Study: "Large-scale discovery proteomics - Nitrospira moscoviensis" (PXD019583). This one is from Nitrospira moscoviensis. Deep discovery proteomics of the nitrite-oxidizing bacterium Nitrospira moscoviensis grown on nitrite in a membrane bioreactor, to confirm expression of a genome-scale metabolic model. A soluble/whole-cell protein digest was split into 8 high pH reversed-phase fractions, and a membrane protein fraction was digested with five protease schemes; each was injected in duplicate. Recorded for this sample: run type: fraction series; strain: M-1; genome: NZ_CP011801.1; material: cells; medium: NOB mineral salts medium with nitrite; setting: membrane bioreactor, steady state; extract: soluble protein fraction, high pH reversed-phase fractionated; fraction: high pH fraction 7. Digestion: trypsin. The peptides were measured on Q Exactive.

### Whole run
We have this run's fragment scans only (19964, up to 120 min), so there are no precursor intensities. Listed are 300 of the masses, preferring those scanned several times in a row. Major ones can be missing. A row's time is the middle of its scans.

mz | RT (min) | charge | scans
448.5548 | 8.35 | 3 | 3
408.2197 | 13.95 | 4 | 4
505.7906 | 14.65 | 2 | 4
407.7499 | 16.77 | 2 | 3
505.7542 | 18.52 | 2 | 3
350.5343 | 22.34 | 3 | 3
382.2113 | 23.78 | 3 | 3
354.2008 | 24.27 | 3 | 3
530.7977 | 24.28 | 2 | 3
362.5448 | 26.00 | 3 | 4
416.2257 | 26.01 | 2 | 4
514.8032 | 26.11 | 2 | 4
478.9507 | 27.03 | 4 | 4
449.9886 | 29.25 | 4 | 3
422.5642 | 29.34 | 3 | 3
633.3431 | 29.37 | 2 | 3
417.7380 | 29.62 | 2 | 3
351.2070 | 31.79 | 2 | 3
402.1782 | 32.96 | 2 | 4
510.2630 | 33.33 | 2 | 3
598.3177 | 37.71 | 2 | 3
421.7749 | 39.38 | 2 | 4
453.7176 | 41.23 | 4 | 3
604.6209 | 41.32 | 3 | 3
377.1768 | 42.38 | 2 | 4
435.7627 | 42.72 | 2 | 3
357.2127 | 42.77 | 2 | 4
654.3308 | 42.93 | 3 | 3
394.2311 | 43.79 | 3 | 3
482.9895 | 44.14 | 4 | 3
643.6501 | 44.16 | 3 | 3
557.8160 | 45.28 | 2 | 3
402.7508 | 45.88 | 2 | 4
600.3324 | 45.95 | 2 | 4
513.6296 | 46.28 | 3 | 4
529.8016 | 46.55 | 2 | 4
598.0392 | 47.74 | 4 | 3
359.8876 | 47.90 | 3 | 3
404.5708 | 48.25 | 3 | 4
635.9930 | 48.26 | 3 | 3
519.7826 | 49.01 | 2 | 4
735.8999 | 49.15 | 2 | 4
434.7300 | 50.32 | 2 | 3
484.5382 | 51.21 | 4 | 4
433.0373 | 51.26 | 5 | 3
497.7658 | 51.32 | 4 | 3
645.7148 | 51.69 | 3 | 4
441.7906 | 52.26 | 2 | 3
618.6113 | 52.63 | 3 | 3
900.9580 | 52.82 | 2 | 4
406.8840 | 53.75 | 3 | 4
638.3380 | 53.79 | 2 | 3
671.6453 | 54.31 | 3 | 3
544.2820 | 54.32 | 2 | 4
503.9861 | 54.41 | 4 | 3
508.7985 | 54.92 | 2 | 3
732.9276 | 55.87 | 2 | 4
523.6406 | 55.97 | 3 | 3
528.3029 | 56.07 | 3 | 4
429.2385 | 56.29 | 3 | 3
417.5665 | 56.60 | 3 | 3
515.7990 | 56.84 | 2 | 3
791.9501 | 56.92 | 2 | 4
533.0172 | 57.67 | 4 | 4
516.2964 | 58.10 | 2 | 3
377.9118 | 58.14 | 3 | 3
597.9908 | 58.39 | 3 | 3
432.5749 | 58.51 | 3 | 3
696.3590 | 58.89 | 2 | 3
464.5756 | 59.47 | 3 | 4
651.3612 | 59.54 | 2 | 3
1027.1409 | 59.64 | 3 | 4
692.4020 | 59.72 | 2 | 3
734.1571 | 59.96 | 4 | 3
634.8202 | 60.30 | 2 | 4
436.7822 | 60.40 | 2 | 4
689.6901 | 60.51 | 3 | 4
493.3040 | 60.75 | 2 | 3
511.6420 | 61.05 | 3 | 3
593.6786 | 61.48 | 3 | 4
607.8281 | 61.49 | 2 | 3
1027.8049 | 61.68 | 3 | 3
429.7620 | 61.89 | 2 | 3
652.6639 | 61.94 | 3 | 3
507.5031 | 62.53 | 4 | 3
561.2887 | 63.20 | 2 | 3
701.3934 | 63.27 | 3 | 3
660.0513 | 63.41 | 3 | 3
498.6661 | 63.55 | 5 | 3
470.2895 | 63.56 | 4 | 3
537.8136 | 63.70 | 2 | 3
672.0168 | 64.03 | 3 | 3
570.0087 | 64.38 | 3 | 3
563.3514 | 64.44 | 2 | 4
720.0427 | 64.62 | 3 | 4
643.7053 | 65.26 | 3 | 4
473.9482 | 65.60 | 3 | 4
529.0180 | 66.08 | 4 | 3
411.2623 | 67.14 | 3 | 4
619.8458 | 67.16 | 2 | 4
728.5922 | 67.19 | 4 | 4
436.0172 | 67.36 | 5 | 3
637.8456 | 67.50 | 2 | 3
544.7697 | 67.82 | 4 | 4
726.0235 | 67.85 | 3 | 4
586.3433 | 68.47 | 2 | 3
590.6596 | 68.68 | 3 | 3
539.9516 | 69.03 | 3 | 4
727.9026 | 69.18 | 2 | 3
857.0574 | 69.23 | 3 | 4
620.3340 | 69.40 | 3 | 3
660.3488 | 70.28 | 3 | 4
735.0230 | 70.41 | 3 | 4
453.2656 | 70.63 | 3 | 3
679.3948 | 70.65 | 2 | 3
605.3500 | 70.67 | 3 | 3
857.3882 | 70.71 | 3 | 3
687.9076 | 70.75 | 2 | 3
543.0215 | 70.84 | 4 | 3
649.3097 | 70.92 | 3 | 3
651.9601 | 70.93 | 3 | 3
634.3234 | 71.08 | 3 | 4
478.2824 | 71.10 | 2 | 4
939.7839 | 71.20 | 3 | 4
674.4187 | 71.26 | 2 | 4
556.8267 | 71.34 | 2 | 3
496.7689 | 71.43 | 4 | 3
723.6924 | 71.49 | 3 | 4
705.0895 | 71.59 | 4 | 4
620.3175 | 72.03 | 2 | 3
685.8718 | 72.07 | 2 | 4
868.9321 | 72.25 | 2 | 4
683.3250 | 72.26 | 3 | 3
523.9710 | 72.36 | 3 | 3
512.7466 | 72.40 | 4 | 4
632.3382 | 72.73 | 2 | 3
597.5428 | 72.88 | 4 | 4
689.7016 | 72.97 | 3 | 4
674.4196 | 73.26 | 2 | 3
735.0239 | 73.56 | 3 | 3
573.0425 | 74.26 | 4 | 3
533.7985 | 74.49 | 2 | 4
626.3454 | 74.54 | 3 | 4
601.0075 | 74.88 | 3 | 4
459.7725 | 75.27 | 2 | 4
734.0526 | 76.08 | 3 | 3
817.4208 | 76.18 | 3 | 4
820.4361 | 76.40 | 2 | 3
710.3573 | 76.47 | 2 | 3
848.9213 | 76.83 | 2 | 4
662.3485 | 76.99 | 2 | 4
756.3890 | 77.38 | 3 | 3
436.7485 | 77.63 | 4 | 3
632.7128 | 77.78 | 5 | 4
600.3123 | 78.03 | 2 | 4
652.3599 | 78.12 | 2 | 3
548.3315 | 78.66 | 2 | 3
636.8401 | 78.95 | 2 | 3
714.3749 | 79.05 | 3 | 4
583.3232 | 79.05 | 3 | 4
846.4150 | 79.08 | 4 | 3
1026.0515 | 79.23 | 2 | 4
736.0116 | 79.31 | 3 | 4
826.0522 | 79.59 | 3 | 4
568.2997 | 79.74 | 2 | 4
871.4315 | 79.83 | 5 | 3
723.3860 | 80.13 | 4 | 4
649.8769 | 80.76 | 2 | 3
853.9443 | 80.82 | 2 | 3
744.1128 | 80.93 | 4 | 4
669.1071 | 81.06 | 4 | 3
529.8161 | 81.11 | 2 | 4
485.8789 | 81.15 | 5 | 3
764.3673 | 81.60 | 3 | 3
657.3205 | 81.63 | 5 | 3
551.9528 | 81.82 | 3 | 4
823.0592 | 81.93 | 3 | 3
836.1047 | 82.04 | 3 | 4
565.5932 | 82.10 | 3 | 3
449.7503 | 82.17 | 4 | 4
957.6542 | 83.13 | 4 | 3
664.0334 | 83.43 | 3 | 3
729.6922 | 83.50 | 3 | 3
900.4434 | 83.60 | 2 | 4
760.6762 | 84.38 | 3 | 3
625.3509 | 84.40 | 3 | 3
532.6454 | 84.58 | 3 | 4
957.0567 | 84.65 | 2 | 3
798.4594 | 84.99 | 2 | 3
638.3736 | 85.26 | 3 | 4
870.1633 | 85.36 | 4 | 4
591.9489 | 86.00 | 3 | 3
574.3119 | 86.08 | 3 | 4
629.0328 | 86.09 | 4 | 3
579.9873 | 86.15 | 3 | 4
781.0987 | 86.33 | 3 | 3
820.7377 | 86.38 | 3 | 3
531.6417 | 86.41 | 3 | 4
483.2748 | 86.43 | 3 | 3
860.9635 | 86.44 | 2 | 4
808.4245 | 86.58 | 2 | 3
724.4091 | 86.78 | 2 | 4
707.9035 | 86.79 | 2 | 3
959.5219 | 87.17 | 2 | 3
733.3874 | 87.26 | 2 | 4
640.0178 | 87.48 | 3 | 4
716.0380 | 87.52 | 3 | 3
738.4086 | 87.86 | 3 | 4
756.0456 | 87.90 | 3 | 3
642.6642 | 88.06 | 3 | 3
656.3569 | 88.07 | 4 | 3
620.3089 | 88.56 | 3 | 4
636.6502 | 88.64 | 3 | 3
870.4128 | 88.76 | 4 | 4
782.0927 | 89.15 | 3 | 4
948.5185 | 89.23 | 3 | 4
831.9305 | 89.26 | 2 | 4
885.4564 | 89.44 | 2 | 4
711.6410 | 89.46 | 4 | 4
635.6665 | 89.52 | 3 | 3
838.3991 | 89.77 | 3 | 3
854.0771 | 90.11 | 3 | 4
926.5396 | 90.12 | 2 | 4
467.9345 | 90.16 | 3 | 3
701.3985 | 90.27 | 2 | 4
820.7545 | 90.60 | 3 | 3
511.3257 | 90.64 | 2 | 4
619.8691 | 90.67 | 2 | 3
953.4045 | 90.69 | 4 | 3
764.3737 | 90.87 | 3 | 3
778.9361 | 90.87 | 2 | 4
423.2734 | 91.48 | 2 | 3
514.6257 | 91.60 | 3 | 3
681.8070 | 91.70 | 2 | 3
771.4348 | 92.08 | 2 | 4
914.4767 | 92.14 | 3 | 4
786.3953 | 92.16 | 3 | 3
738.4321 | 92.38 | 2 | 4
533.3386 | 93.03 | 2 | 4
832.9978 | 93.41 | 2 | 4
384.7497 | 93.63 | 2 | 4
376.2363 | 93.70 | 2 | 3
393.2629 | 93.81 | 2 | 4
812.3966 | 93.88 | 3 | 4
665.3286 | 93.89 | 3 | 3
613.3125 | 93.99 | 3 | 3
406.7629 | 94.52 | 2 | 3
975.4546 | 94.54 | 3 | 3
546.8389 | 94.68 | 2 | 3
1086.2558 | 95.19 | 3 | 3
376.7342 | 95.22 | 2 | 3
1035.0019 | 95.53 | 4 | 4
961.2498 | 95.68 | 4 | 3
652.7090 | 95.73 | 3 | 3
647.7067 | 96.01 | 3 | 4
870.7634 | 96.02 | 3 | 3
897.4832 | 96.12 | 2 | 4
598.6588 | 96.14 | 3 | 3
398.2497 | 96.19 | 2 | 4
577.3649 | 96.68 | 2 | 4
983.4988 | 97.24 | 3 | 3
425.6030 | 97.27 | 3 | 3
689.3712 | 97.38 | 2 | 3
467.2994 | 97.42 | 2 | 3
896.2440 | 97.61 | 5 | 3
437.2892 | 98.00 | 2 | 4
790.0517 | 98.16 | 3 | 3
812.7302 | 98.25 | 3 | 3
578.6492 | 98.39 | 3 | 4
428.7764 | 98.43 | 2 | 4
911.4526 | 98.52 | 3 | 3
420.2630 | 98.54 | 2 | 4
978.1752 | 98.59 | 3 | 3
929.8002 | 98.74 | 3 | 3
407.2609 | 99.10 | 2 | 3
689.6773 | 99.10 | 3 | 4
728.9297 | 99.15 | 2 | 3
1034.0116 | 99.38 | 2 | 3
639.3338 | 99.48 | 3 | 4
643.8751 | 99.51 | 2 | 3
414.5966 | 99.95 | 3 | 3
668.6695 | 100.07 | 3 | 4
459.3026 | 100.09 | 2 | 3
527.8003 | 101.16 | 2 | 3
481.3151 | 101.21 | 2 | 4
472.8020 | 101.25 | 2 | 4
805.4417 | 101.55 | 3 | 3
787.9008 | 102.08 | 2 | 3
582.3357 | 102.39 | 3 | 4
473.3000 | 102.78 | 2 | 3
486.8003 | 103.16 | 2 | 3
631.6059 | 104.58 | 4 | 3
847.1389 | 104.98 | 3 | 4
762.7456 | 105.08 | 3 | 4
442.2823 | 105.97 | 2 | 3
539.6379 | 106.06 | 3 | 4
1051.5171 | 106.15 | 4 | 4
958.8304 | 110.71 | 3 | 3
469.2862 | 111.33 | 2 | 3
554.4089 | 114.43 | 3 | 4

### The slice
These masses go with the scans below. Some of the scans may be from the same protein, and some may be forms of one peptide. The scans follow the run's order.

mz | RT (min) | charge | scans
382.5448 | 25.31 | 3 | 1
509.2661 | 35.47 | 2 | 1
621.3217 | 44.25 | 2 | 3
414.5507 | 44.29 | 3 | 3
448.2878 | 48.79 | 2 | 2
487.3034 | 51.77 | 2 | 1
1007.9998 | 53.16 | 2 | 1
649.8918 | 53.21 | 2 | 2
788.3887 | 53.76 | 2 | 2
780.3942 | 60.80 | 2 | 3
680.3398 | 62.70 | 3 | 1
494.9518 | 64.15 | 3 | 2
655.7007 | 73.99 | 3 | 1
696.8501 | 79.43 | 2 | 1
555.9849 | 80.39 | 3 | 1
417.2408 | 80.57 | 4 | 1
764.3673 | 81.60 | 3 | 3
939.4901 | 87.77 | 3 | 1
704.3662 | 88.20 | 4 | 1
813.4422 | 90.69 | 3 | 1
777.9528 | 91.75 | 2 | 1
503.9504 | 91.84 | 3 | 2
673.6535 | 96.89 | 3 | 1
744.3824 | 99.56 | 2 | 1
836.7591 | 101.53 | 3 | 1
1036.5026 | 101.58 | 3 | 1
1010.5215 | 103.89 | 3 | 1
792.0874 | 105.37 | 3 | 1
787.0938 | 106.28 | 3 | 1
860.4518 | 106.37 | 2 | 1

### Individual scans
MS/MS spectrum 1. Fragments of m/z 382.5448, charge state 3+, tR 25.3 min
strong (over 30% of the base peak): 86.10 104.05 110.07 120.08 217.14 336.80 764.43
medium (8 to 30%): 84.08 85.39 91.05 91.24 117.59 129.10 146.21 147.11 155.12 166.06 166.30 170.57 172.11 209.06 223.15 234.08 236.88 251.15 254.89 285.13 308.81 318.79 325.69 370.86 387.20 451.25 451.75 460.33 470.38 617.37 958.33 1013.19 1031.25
Putative peptide: MLHFNSLRK
Assignment confidence: very likely
Close rivals: nothing close
Protein: Acetoacetate metabolism regulatory protein AtoC (atoC, A0A0K2GCK2)
Ion assignments: 84.08: K-NH3 immonium; 86.10: L/I immonium; 104.05: M immonium; 110.07: H immonium; 120.08: F immonium; 129.10: y1-H2O; 147.11: y1; 217.14: a2; 251.15: internal LH; 285.13: internal HF; 451.25: y7++; 451.75: y7++ isotope; 617.37: y5; 764.43: y6

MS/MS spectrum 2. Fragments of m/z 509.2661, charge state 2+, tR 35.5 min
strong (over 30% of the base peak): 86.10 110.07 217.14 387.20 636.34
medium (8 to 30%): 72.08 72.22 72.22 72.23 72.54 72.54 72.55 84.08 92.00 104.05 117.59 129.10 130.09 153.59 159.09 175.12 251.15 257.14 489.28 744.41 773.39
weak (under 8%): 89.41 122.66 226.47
Relative to scan 1, the neutral mass is about 128.09 Da lighter. Shifted by that mass, divided by the ion's charge: scan 1's y5 to 489.28 (y4 here), y6 to 636.34 (y5 here), y7++ to 387.20 (y6++ here).
Putative peptide: MLHFNSLR
Assignment confidence: near certain
Close rivals: nothing close
Protein: Acetoacetate metabolism regulatory protein AtoC (atoC, A0A0K2GCK2)
Ion assignments: 86.10: L/I immonium; 104.05: M immonium; 110.07: H immonium; 175.12: y1; 217.14: a2; 387.20: y6++; 489.28: y4; 636.34: y5; 773.39: y6

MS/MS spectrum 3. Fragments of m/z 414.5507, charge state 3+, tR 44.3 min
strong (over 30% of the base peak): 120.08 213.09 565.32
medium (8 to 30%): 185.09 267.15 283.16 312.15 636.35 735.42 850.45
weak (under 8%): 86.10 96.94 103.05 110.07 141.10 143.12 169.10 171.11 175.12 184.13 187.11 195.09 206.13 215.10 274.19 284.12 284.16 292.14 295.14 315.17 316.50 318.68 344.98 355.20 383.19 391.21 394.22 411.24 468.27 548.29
Putative peptide: FFPDVAPGHVR
Assignment confidence: near certain
Close rivals: nothing close
Protein: Peptidyl-prolyl cis-trans isomerase (ppiB, A0A0K2GAE0)
Ion assignments: 110.07: H immonium; 120.08: F immonium; 141.10: internal AP-CO; 143.12: internal VA-CO; 169.10: internal AP; 171.11: internal VA; 175.12: y1; 185.09: internal PD-CO; 187.11: internal DV-CO; 195.09: internal GH; 206.13: y3++; 213.09: internal PD; 215.10: internal DV; 267.15: a2; 274.19: y2; 283.16: y5++; 292.14: internal PGH; 295.14: b2; 312.15: internal PDV; 316.50: y9+++; 318.68: y6++; 383.19: internal PDVA; 391.21: internal PGHV; 394.22: y3-NH3; 411.24: y3; 468.27: y4; 548.29: y5-NH3; 565.32: y5; 636.35: y6; 735.42: y7; 850.45: y8

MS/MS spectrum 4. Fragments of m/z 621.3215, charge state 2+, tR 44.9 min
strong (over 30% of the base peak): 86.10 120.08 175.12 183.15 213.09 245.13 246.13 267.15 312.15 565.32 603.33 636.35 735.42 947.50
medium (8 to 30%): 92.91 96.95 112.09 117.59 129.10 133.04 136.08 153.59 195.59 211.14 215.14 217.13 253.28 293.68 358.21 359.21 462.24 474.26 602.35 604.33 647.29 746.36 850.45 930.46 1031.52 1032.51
Same neutral mass as scan 3, in a different charge state. Recurring here: that scan's y1, y5, y6, y7 and y8.
Putative peptide: FFPDVAPGHVR
Assignment confidence: near certain
Close rivals: nothing close
Protein: Peptidyl-prolyl cis-trans isomerase (ppiB, A0A0K2GAE0)
Ion assignments: 112.09: R-NH3 immonium; 120.08: F immonium; 175.12: y1; 267.15: a2; 312.15: internal PDV; 474.26: y9++; 565.32: y5; 636.35: y6; 735.42: y7; 850.45: y8; 930.46: y9-NH3; 947.50: y9

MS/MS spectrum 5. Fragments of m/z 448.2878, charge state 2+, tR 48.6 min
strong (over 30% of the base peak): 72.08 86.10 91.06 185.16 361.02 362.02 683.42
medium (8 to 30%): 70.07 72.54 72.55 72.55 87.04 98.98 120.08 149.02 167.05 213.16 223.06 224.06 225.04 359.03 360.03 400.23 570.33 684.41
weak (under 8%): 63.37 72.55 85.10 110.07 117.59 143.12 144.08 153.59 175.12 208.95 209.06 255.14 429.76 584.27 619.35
Putative peptide: LVLGLAGPR
Assignment confidence: near certain
Close rivals: nothing close
Protein: DNA mismatch repair protein MutS (mutS, A0A0K2GIR2)
Ion assignments: 70.07: P immonium; 72.08: V immonium; 86.10: L/I immonium; 175.12: y1; 185.16: a2; 213.16: b2; 255.14: y2-NH3; 400.23: y4; 570.33: y6; 683.42: y7

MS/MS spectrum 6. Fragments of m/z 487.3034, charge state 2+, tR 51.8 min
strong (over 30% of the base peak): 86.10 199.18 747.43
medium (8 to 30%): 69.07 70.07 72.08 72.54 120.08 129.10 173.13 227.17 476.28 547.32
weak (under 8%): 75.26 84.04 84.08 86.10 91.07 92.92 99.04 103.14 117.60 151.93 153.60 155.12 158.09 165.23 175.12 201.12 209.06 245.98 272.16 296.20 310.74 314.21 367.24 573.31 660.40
Putative peptide: LLSIALTSR
Assignment confidence: near certain
Close rivals: nothing close
Protein: DNA mismatch repair protein MutS (mutS, A0A0K2GIR2)
Ion assignments: 86.10: L/I immonium; 158.09: y1-NH3; 173.13: internal LS-CO; 175.12: y1; 199.18: a2; 201.12: internal LS; 227.17: b2; 272.16: internal SIA; 296.20: b3-H2O; 314.21: b3; 476.28: y4; 547.32: y5; 660.40: y6; 747.43: y7

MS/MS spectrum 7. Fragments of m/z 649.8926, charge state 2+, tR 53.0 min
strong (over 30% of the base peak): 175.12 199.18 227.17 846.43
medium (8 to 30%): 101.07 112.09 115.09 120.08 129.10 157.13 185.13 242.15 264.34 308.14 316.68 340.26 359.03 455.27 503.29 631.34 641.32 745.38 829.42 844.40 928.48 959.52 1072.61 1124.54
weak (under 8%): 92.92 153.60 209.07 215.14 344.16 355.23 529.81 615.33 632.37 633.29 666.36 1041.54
Putative peptide: LILITNQSGIAR
Assignment confidence: near certain
Close rivals: nothing close
Protein: lipopolysaccharide heptosyltransferase II (gmhB, A0A0K2GGF9)
Ion assignments: 101.07: Q immonium; 112.09: R-NH3 immonium; 157.13: internal IA-CO; 175.12: y1; 185.13: internal IA; 199.18: a2; 215.14: internal IT; 227.17: b2; 242.15: internal GIA; 340.26: b3; 344.16: internal TNQ; 503.29: y5; 631.34: y6; 745.38: y7; 829.42: y8-NH3; 846.43: y8; 959.52: y9; 1072.61: y10

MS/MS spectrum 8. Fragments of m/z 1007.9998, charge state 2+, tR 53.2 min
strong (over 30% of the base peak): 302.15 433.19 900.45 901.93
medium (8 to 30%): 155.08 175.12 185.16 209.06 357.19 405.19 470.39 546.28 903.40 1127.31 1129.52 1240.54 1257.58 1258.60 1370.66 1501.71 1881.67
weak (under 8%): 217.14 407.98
Putative peptide: VIPGFMIQGGDPNSKSPDR
Assignment confidence: very likely
Close rivals: nothing close
Protein: Peptidyl-prolyl cis-trans isomerase (ppiB, A0A0K2GAE0)
Ion assignments: 155.08: internal PG; 175.12: y1; 185.16: a2; 302.15: internal PGF; 433.19: internal PGFM; 546.28: internal PGFMI; 900.45: y8; 901.93: y17++; 1129.52: y11; 1240.54: y12-NH3; 1257.58: y12; 1370.66: y13; 1501.71: y14

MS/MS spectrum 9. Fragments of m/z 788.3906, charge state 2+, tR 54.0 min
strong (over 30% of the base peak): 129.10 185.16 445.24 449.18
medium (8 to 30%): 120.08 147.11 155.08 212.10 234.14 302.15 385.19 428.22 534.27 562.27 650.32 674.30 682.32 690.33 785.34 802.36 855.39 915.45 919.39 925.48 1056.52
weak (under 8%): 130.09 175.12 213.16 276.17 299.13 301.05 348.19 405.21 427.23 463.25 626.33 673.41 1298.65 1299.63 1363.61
Putative peptide: VIPGFM(ox)IQGGDPNSK
Assignment confidence: near certain
Close rivals: nothing close
Protein: Peptidyl-prolyl cis-trans isomerase (ppiB, A0A0K2GAE0)
Ion assignments: 120.08: F immonium; 129.10: y1-H2O; 130.09: y1-NH3; 147.11: y1; 155.08: internal PG; 185.16: a2; 212.10: internal PN; 213.16: b2; 234.14: y2; 299.13: internal PNS; 302.15: internal PGF; 348.19: y3; 427.23: y4-H2O; 428.22: y4-NH3; 445.24: y4; 449.18: internal PGFM(ox); 674.30: y7; 682.32: y13++; 690.33: internal PGFM(ox)IQ; 785.34: y8-NH3; 802.36: y8; 915.45: y9; 1299.63: y13-CH4SO; 1363.61: y13

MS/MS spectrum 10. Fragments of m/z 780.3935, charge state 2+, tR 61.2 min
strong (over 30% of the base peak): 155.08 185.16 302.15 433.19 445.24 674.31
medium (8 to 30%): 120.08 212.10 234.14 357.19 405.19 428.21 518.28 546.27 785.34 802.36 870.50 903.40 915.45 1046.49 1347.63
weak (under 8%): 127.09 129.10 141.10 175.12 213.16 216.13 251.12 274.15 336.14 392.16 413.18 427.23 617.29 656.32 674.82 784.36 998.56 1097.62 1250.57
Against scan 9, the neutral mass is about 15.99 Da lighter. Recurring here: that scan's b2, y2, y4, y7, y8 and y9. Shifted by that mass: scan 9's y13 to 1347.63.
Putative peptide: VIPGFMIQGGDPNSK
Assignment confidence: near certain
Close rivals: nothing close
Protein: Peptidyl-prolyl cis-trans isomerase (ppiB, A0A0K2GAE0)
Ion assignments: 120.08: F immonium; 127.09: internal PG-CO; 129.10: y1-H2O; 155.08: internal PG; 185.16: a2; 212.10: internal PN; 213.16: b2; 216.13: y2-H2O; 234.14: y2; 302.15: internal PGF; 336.14: internal GFM; 427.23: y4-H2O; 428.21: y4-NH3; 433.19: internal PGFM; 445.24: y4; 546.27: internal PGFMI; 617.29: y6; 674.31: y7; 784.36: y8-H2O; 785.34: y8-NH3; 802.36: y8; 915.45: y9; 1046.49: y10; 1250.57: y12; 1347.63: y13

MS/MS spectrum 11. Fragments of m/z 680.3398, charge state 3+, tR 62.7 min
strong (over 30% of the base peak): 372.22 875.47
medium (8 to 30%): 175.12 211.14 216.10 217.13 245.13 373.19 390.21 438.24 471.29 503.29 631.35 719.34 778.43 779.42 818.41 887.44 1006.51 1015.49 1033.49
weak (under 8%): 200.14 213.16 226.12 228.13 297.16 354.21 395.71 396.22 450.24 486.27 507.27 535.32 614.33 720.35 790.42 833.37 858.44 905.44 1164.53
Putative peptide: AAIGHGPDVSQMPFQLSQR
Assignment confidence: near certain
Close rivals: nothing close
Protein: Pup--protein ligase (NITMOv2_0805, A0A0K2G8H4)
Ion assignments: 175.12: y1; 216.10: internal SQ; 217.13: internal PF-CO; 245.13: internal PF; 373.19: y3-NH3; 390.21: y3; 438.24: y7++; 450.24: b5; 486.27: y4-NH3; 503.29: y4; 507.27: b6; 614.33: y5-NH3; 631.35: y5; 719.34: b8; 790.42: a9; 818.41: b9; 858.44: y7-NH3; 875.47: y7; 887.44: b10-H2O; 905.44: b10; 1006.51: y8; 1015.49: b11-H2O; 1033.49: b11; 1164.53: b12

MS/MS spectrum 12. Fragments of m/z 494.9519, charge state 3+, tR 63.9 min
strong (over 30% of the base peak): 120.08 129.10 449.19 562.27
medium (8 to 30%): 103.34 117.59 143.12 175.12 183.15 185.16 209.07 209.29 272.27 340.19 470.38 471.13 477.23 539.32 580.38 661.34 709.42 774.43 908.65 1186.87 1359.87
Putative peptide: GIKAPLELVLC(cam)NR
Assignment confidence: near certain
Close rivals: nothing close
Protein: C-methyltransferase (NITMOv2_3502, A0A0K2GGB2)
Ion assignments: 143.12: a2; 175.12: y1; 340.19: internal PLE; 449.19: y3; 562.27: y4; 580.38: b6; 661.34: y5; 709.42: b7; 774.43: y6

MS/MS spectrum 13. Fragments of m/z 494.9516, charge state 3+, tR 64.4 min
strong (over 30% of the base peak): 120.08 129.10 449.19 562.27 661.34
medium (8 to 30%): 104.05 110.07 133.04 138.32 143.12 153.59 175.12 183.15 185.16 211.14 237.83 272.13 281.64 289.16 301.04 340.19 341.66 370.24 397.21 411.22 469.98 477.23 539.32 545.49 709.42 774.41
The same precursor as scan 12 and at about the same time. Recurring here: scan 12's b7, y1, y3, y4 and y5.
Putative peptide: GIKAPLELVLC(cam)NR
Assignment confidence: near certain
Close rivals: nothing close
Protein: C-methyltransferase (NITMOv2_3502, A0A0K2GGB2)
Ion assignments: 133.04: C(cam) immonium; 143.12: a2; 175.12: y1; 183.15: internal PL-CO; 211.14: internal PL; 272.13: y2-NH3; 281.64: y4++; 289.16: y2; 340.19: internal PLE; 370.24: b4; 411.22: internal APLE; 449.19: y3; 562.27: y4; 661.34: y5; 709.42: b7

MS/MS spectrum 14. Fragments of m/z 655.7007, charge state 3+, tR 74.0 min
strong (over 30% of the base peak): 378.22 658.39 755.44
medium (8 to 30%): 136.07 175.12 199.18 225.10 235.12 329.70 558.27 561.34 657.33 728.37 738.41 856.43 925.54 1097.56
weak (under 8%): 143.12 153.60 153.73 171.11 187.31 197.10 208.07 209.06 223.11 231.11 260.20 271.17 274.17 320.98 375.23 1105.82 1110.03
Putative peptide: SYGIHVAQLAGLPPSVISR
Assignment confidence: near certain
Close rivals: nothing close
Protein: DNA mismatch repair protein MutS (mutS, A0A0K2GIR2)
Ion assignments: 136.07: Y immonium; 143.12: internal GI-CO; 171.11: internal GI; 175.12: y1; 223.11: a2; 329.70: y6++; 375.23: y3; 378.22: y7++; 558.27: b5; 561.34: y5; 657.33: b6; 658.39: y6; 728.37: b7; 738.41: y7-NH3; 755.44: y7; 856.43: b8; 925.54: y9; 1097.56: b11

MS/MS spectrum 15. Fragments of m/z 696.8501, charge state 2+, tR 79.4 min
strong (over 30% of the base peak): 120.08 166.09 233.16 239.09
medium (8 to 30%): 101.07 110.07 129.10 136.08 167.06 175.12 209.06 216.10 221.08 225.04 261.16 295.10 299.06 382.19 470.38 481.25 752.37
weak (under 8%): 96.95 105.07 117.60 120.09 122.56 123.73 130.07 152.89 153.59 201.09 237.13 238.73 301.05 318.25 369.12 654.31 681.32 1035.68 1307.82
Putative peptide: no confident match

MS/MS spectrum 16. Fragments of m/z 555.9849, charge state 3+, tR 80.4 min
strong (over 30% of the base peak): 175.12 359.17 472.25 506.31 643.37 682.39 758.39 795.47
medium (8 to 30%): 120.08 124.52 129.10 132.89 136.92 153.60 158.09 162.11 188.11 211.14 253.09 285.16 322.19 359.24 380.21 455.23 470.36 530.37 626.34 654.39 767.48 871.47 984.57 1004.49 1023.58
Putative peptide: RSDIPLLIDHFLAR
Assignment confidence: near certain
Close rivals: nothing close
Protein: Acetoacetate metabolism regulatory protein AtoC (atoC, A0A0K2GCK2)
Ion assignments: 120.08: F immonium; 158.09: y1-NH3; 175.12: y1; 211.14: internal IP; 253.09: internal DH; 285.16: b5++; 322.19: y5++; 359.17: b3; 359.24: y3; 455.23: b4-NH3; 472.25: b4; 506.31: y4; 626.34: y5-NH3; 643.37: y5; 654.39: y11++; 682.39: b6; 758.39: y6; 767.48: a7; 795.47: b7; 871.47: y7; 984.57: y8; 1023.58: b9

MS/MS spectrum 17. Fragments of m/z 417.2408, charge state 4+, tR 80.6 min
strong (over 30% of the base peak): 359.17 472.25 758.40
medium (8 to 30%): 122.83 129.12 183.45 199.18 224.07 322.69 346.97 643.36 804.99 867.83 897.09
The same neutral mass as scan 16, in a different charge state and at about the same time. Recurring here: that scan's b3, b4, y5 and y6.
Putative peptide: RSDIPLLIDHFLAR
Assignment confidence: very likely
Close rivals: nothing close
Protein: Acetoacetate metabolism regulatory protein AtoC (atoC, A0A0K2GCK2)
Ion assignments: 359.17: b3; 472.25: b4; 643.36: y5; 758.40: y6

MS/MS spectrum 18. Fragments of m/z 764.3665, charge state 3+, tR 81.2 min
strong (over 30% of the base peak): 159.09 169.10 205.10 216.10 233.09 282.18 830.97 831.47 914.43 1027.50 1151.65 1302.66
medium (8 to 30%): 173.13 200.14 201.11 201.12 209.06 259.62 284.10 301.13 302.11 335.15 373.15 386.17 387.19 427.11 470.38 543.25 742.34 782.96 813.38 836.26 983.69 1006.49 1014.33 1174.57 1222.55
Putative peptide: TMSAIDIQEQFLTAAQAHC(cam)R
Assignment confidence: very likely
Close rivals: nothing close
Protein: Pup--protein ligase (NITMOv2_0805, A0A0K2G8H4)
Ion assignments: 205.10: a2; 233.09: b2; 302.11: b3-H2O; 335.15: y2; 373.15: b4-H2O; 386.17: internal QEQ; 387.19: internal SAID; 543.25: y4; 742.34: y6; 813.38: y7; 914.43: y8; 1027.50: y9; 1174.57: y10

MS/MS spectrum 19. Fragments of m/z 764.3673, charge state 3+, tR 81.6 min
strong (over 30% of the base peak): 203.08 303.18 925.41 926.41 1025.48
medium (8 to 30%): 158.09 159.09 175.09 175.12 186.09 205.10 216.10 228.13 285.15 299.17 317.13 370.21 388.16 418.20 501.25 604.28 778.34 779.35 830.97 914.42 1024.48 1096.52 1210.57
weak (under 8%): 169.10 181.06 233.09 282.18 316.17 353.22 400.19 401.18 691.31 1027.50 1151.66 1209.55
Same precursor as scan 18 and at about the same time. Shared peaks include that scan's b2, y8 and y9.
Putative peptide: TMSAIDIQEQFLTAAQAHC(cam)R
Assignment confidence: toss-up
Close rivals: nothing close
Protein: Pup--protein ligase (NITMOv2_0805, A0A0K2G8H4), if the peptide is right
Ion assignments: 158.09: y1-NH3; 175.12: y1; 205.10: a2; 233.09: b2; 914.42: y8; 1027.50: y9

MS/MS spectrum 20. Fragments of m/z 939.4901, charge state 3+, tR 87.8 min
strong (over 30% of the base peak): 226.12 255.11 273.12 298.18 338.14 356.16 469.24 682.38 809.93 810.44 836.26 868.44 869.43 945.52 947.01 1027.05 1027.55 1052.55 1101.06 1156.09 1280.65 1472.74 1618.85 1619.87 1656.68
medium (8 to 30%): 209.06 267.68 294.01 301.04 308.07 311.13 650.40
Putative peptide: GNTTLQFYGLTPQLVEAIADRNHQK via the M+2 peak
Assignment confidence: very likely
Close rivals: nothing close
Protein: C-methyltransferase (NITMOv2_3502, A0A0K2GGB2)
Ion assignments: 226.12: internal PQ; 255.11: b3-H2O; 273.12: b3; 356.16: b4-H2O; 469.24: b5-H2O; 682.38: y5; 809.93: y14++; 810.44: y14++ isotope; 868.44: y7; 945.52: y17++; 1027.05: y18++; 1027.55: y18++ isotope; 1052.55: y9; 1156.09: y20-NH3++; 1280.65: y11; 1618.85: y14

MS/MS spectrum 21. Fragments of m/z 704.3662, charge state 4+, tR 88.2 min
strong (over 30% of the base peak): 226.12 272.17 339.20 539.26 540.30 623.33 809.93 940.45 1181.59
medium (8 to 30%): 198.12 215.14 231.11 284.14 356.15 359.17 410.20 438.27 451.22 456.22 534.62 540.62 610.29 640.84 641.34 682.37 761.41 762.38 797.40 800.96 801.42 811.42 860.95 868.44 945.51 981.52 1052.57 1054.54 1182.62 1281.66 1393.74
Putative peptide: GNTTLQFYGLTPQLVEAIADRNHQK
Assignment confidence: near certain
Close rivals: nothing close
Protein: C-methyltransferase (NITMOv2_3502, A0A0K2GGB2)
Ion assignments: 339.20: internal PQL; 356.15: b4-H2O; 438.27: internal PQLV; 540.30: y14+++; 640.84: y11++; 641.34: y11++ isotope; 682.37: y5; 761.41: y13++; 762.38: b7; 797.40: y6; 801.42: y14-NH3++; 809.93: y14++; 868.44: y7; 945.51: y17++; 981.52: y8; 1052.57: y9; 1181.59: y10; 1393.74: y12

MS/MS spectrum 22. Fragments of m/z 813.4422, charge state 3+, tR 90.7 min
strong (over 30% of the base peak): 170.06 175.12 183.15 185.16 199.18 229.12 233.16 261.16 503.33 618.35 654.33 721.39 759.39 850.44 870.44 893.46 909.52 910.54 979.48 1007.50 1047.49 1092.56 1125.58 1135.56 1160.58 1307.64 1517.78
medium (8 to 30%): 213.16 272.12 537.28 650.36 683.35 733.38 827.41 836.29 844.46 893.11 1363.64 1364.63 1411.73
Putative peptide: ILGDKFNLLDSKLEEALAYQR via the M+2 peak
Assignment confidence: very likely
Close rivals: nothing close
Protein: protein-secreting ATPase (gspE, A0A0K2GD48)
Ion assignments: 175.12: y1; 199.18: a2; 537.28: y4; 650.36: y5; 721.39: y6; 759.39: y13-H2O++; 850.44: y7; 979.48: y8; 1092.56: y9; 1517.78: y13-H2O

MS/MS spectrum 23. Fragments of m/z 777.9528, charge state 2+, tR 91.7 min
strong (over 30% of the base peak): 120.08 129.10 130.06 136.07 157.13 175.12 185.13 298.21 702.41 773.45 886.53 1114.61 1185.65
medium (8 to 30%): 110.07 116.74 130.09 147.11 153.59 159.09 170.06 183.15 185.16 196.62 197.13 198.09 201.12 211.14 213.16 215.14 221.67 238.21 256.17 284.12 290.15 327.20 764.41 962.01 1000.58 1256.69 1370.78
Putative peptide: ALLAANNLASLLVDR via the M+1 peak
Assignment confidence: near certain
Close rivals: nothing close
Protein: Uncharacterized protein (NITMOv2_4765, A0A0K2GJV5)
Ion assignments: 157.13: a2; 175.12: y1; 185.13: b2; 185.16: internal LV-CO; 201.12: internal SL; 213.16: internal LV; 256.17: internal LAA; 290.15: y2; 298.21: b3; 702.41: y6; 773.45: y7; 886.53: y8; 1000.58: y9; 1114.61: y10; 1185.65: y11; 1256.69: y12

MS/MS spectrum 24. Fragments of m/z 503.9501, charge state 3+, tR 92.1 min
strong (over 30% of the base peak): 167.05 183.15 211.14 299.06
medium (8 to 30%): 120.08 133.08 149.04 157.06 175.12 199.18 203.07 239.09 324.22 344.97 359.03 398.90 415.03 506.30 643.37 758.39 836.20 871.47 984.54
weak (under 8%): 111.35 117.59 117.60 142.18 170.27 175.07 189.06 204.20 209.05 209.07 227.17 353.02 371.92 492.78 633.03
Compared with scan 16, the neutral mass is about 156.10 Da lighter. Shared peaks include that scan's y1, y4, y5, y6 and y7. Shifted by that mass: that scan's b3 to 203.07 (b2 here).
Putative peptide: SDIPLLIDHFLAR
Assignment confidence: near certain
Close rivals: nothing close
Protein: Acetoacetate metabolism regulatory protein AtoC (atoC, A0A0K2GCK2)
Ion assignments: 120.08: F immonium; 175.07: a2; 175.12: y1; 203.07: b2; 398.90: y10+++; 492.78: y8++; 506.30: y4; 643.37: y5; 758.39: y6; 871.47: y7; 984.54: y8

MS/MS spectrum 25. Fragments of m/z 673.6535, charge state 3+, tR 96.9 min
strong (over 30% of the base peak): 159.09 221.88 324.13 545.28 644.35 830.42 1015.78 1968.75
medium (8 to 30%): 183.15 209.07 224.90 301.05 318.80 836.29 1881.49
Putative peptide: ADHIVNDFFEWVQQNR via the M+1 peak
Assignment confidence: very likely
Close rivals: nothing close
Protein: Pup--protein ligase (NITMOv2_0805, A0A0K2G8H4)
Ion assignments: 159.09: W immonium; 324.13: b3; 545.28: y4; 644.35: y5; 830.42: y6

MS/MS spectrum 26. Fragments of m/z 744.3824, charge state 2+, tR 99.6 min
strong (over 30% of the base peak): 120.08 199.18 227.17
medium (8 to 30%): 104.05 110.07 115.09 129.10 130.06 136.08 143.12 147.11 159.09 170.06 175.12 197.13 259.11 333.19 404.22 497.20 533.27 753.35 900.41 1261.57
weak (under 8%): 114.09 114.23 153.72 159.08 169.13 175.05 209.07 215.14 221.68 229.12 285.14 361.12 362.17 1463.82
Putative peptide: IIVDFFGYEAWK
Assignment confidence: near certain
Close rivals: nothing close
Protein: C-methyltransferase (NITMOv2_3502, A0A0K2GGB2)
Ion assignments: 120.08: F immonium; 129.10: y1-H2O; 136.08: Y immonium; 147.11: y1; 159.09: W immonium; 199.18: a2; 227.17: b2; 333.19: y2; 362.17: internal VDF; 404.22: y3; 497.20: internal FGYE; 533.27: y4; 753.35: y6; 900.41: y7; 1261.57: y10

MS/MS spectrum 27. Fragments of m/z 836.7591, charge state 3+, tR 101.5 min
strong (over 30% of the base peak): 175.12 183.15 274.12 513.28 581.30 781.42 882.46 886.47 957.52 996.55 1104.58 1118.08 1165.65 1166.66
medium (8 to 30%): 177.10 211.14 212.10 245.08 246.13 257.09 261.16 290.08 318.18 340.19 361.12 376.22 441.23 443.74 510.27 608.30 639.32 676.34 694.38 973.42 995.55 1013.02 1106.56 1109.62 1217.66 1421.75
Putative peptide: VAEC(cam)IDEVGIGFLFAPLYHGATK via the M+1 peak
Assignment confidence: very likely
Close rivals: nothing close
Protein: Anthranilate phosphoribosyltransferase (trpD, A0A0K2GCM4)
Ion assignments: 318.18: internal IGF; 361.12: internal AEC(cam); 376.22: y4; 443.74: y8++; 513.28: y5; 639.32: internal PLYHGA; 676.34: y6; 886.47: y8; 957.52: y9; 973.42: b9; 1104.58: y10; 1217.66: y11; 1421.75: y13

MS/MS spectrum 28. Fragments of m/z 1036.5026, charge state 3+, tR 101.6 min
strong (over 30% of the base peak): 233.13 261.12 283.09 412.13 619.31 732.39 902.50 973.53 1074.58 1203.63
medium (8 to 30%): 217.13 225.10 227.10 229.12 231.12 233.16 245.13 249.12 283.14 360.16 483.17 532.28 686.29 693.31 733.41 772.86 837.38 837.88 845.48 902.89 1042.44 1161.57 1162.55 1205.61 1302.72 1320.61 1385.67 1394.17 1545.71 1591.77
Putative peptide: VGASDNLAGGHSTFMVEMVETAGILSNATAR via the M+1 peak
Assignment confidence: very likely
Close rivals: nothing close
Protein: DNA mismatch repair protein MutS (mutS, A0A0K2GIR2)
Ion assignments: 225.10: internal HS; 229.12: internal VE; 231.12: internal MV; 249.12: internal TF; 360.16: internal MVE; 532.28: y5; 619.31: y6; 732.39: y7; 772.86: b16++; 837.38: b17++; 837.88: b17++ isotope; 845.48: y8; 902.50: y9; 902.89: b18++; 973.53: y10; 1074.58: y11; 1161.57: y22++; 1203.63: y12

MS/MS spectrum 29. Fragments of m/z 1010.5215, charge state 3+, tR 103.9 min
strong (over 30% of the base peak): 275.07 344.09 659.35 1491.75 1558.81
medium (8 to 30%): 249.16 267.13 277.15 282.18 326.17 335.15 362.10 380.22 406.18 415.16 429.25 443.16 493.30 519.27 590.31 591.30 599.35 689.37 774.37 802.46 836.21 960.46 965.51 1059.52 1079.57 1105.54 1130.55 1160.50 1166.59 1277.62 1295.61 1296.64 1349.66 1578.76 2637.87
Putative peptide: LYTPGTLVDTEFLSPVESNYLVALAC(cam)R via the M+1 peak
Assignment confidence: very likely
Close rivals: nothing close
Protein: DNA mismatch repair protein MutS (mutS, A0A0K2GIR2)
Ion assignments: 249.16: a2; 277.15: b2; 326.17: internal PVE; 335.15: y2; 406.18: y3; 519.27: y4; 590.31: y5; 689.37: y6; 802.46: y7; 965.51: y8; 1079.57: y9; 1166.59: y10; 1277.62: y11-H2O; 1491.75: y13; 1578.76: y14

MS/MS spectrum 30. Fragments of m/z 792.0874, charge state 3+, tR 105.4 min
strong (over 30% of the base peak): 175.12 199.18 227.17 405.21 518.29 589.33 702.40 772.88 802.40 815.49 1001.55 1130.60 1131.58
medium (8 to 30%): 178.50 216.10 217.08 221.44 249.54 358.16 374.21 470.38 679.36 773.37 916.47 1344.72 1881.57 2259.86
Putative peptide: ILLM(ox)GGSVESQLEDALLALTER
Assignment confidence: near certain
Close rivals: nothing close
Protein: Phosphate-specific transport system accessory protein PhoU (phoU, A0A0K2GJG8)
Ion assignments: 175.12: y1; 199.18: a2; 216.10: internal SQ; 217.08: internal ES; 227.17: b2; 358.16: internal LED; 405.21: y3; 518.29: y4; 589.33: y5; 702.40: y6; 815.49: y7; 916.47: b9; 1001.55: y9; 1130.60: y10; 1131.58: b11

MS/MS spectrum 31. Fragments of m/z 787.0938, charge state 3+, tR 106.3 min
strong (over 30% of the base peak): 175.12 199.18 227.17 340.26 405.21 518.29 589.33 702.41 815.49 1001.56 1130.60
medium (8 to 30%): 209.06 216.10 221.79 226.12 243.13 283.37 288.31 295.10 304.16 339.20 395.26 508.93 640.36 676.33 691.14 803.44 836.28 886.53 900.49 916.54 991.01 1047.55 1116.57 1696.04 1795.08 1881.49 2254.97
Putative peptide: ILLMGGSVESQLEDALLALTER via the M+1 peak
Assignment confidence: very likely
Close rivals: nothing close
Protein: Phosphate-specific transport system accessory protein PhoU (phoU, A0A0K2GJG8)
Ion assignments: 175.12: y1; 199.18: a2; 216.10: internal SQ; 227.17: b2; 243.13: internal LE; 304.16: y2; 340.26: b3; 405.21: y3; 518.29: y4; 589.33: y5; 702.41: y6; 815.49: y7; 886.53: y8; 900.49: b9; 1001.56: y9; 1130.60: y10

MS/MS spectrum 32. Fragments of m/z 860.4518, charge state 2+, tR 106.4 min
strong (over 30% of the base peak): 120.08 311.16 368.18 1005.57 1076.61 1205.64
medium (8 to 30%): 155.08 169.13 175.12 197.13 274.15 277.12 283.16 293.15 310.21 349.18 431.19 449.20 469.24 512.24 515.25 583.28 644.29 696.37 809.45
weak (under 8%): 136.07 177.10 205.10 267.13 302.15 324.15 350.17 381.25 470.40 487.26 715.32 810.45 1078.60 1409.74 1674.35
Putative peptide: QQGTTQAEREFALLK
Assignment confidence: toss-up
Close rivals: nothing close
Protein: Tetratricopeptide repeat protein (NITMOv2_3816, A0A0K2GGZ1), if the peptide is right
Ion assignments: 120.08: F immonium; 644.29: b6; 715.32: b7; 1005.57: y8; 1076.61: y9

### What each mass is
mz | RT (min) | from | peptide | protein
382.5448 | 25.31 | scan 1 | MLHFNSLRK | atoC
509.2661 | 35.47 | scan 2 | MLHFNSLR | atoC
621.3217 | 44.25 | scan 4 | FFPDVAPGHVR | ppiB
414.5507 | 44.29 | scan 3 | FFPDVAPGHVR | ppiB
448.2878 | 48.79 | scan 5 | LVLGLAGPR | mutS
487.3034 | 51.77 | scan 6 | LLSIALTSR | mutS
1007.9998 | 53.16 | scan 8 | VIPGFMIQGGDPNSKSPDR | ppiB
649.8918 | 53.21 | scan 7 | LILITNQSGIAR | gmhB
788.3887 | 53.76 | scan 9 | VIPGFM(ox)IQGGDPNSK | ppiB
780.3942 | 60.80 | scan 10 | VIPGFMIQGGDPNSK | ppiB
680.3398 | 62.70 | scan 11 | AAIGHGPDVSQMPFQLSQR | Pup--protein ligase (A0A0K2G8H4)
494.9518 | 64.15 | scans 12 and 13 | GIKAPLELVLC(cam)NR | C-methyltransferase (A0A0K2GGB2)
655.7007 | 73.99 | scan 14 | SYGIHVAQLAGLPPSVISR | mutS
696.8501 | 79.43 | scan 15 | unassigned | -
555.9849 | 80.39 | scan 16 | RSDIPLLIDHFLAR | atoC
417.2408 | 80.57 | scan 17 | RSDIPLLIDHFLAR | atoC
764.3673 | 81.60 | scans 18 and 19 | TMSAIDIQEQFLTAAQAHC(cam)R | Pup--protein ligase (A0A0K2G8H4)
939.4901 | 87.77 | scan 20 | GNTTLQFYGLTPQLVEAIADRNHQK via the M+2 peak | C-methyltransferase (A0A0K2GGB2)
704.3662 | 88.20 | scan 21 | GNTTLQFYGLTPQLVEAIADRNHQK | C-methyltransferase (A0A0K2GGB2)
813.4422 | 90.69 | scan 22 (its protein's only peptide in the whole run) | ILGDKFNLLDSKLEEALAYQR via the M+2 peak | gspE (rests on one peptide)
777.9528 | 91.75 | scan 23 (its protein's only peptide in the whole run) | ALLAANNLASLLVDR via the M+1 peak | Uncharacterized protein (A0A0K2GJV5) (rests on one peptide)
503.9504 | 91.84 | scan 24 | SDIPLLIDHFLAR | atoC
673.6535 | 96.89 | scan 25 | ADHIVNDFFEWVQQNR via the M+1 peak | Pup--protein ligase (A0A0K2G8H4)
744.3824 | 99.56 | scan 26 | IIVDFFGYEAWK | C-methyltransferase (A0A0K2GGB2)
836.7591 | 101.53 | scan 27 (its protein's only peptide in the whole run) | VAEC(cam)IDEVGIGFLFAPLYHGATK via the M+1 peak | trpD (rests on one peptide)
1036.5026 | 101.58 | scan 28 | VGASDNLAGGHSTFMVEMVETAGILSNATAR via the M+1 peak | mutS
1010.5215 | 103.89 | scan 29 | LYTPGTLVDTEFLSPVESNYLVALAC(cam)R via the M+1 peak | mutS
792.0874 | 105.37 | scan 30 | ILLM(ox)GGSVESQLEDALLALTER | phoU
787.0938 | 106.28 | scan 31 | ILLMGGSVESQLEDALLALTER via the M+1 peak | phoU
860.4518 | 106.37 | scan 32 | QQGTTQAEREFALLK (uncertain) | Tetratricopeptide repeat protein (A0A0K2GGZ1), if the peptide is right

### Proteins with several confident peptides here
- Scans 1, 2, 16, 17 and 24: 4 peptides of Acetoacetate metabolism regulatory protein AtoC (atoC, A0A0K2GCK2). These scans cover residues 184-192 and 319-332 of its 470 residues.
- Scans 3, 4, 8, 9 and 10: 3 peptides of Peptidyl-prolyl cis-trans isomerase (ppiB, A0A0K2GAE0). These scans cover residues 28-38 and 57-75 of its 169 residues.
- Scans 5, 6, 14, 28 and 29: 5 peptides of DNA mismatch repair protein MutS (mutS, A0A0K2GIR2). These scans cover residues 46-54, 109-135, 373-381, 677-707 and 792-810 of its 884 residues.
- Scans 11, 18 and 25: 3 peptides of Pup--protein ligase (NITMOv2_0805, A0A0K2G8H4). These scans cover residues 189-223 and 308-327 of its 498 residues. Scan 19 may belong here too.
- Scans 12, 13, 20, 21 and 26: 3 peptides of C-methyltransferase (NITMOv2_3502, A0A0K2GGB2). These scans cover residues 43-55, 152-163 and 338-362 of its 425 residues.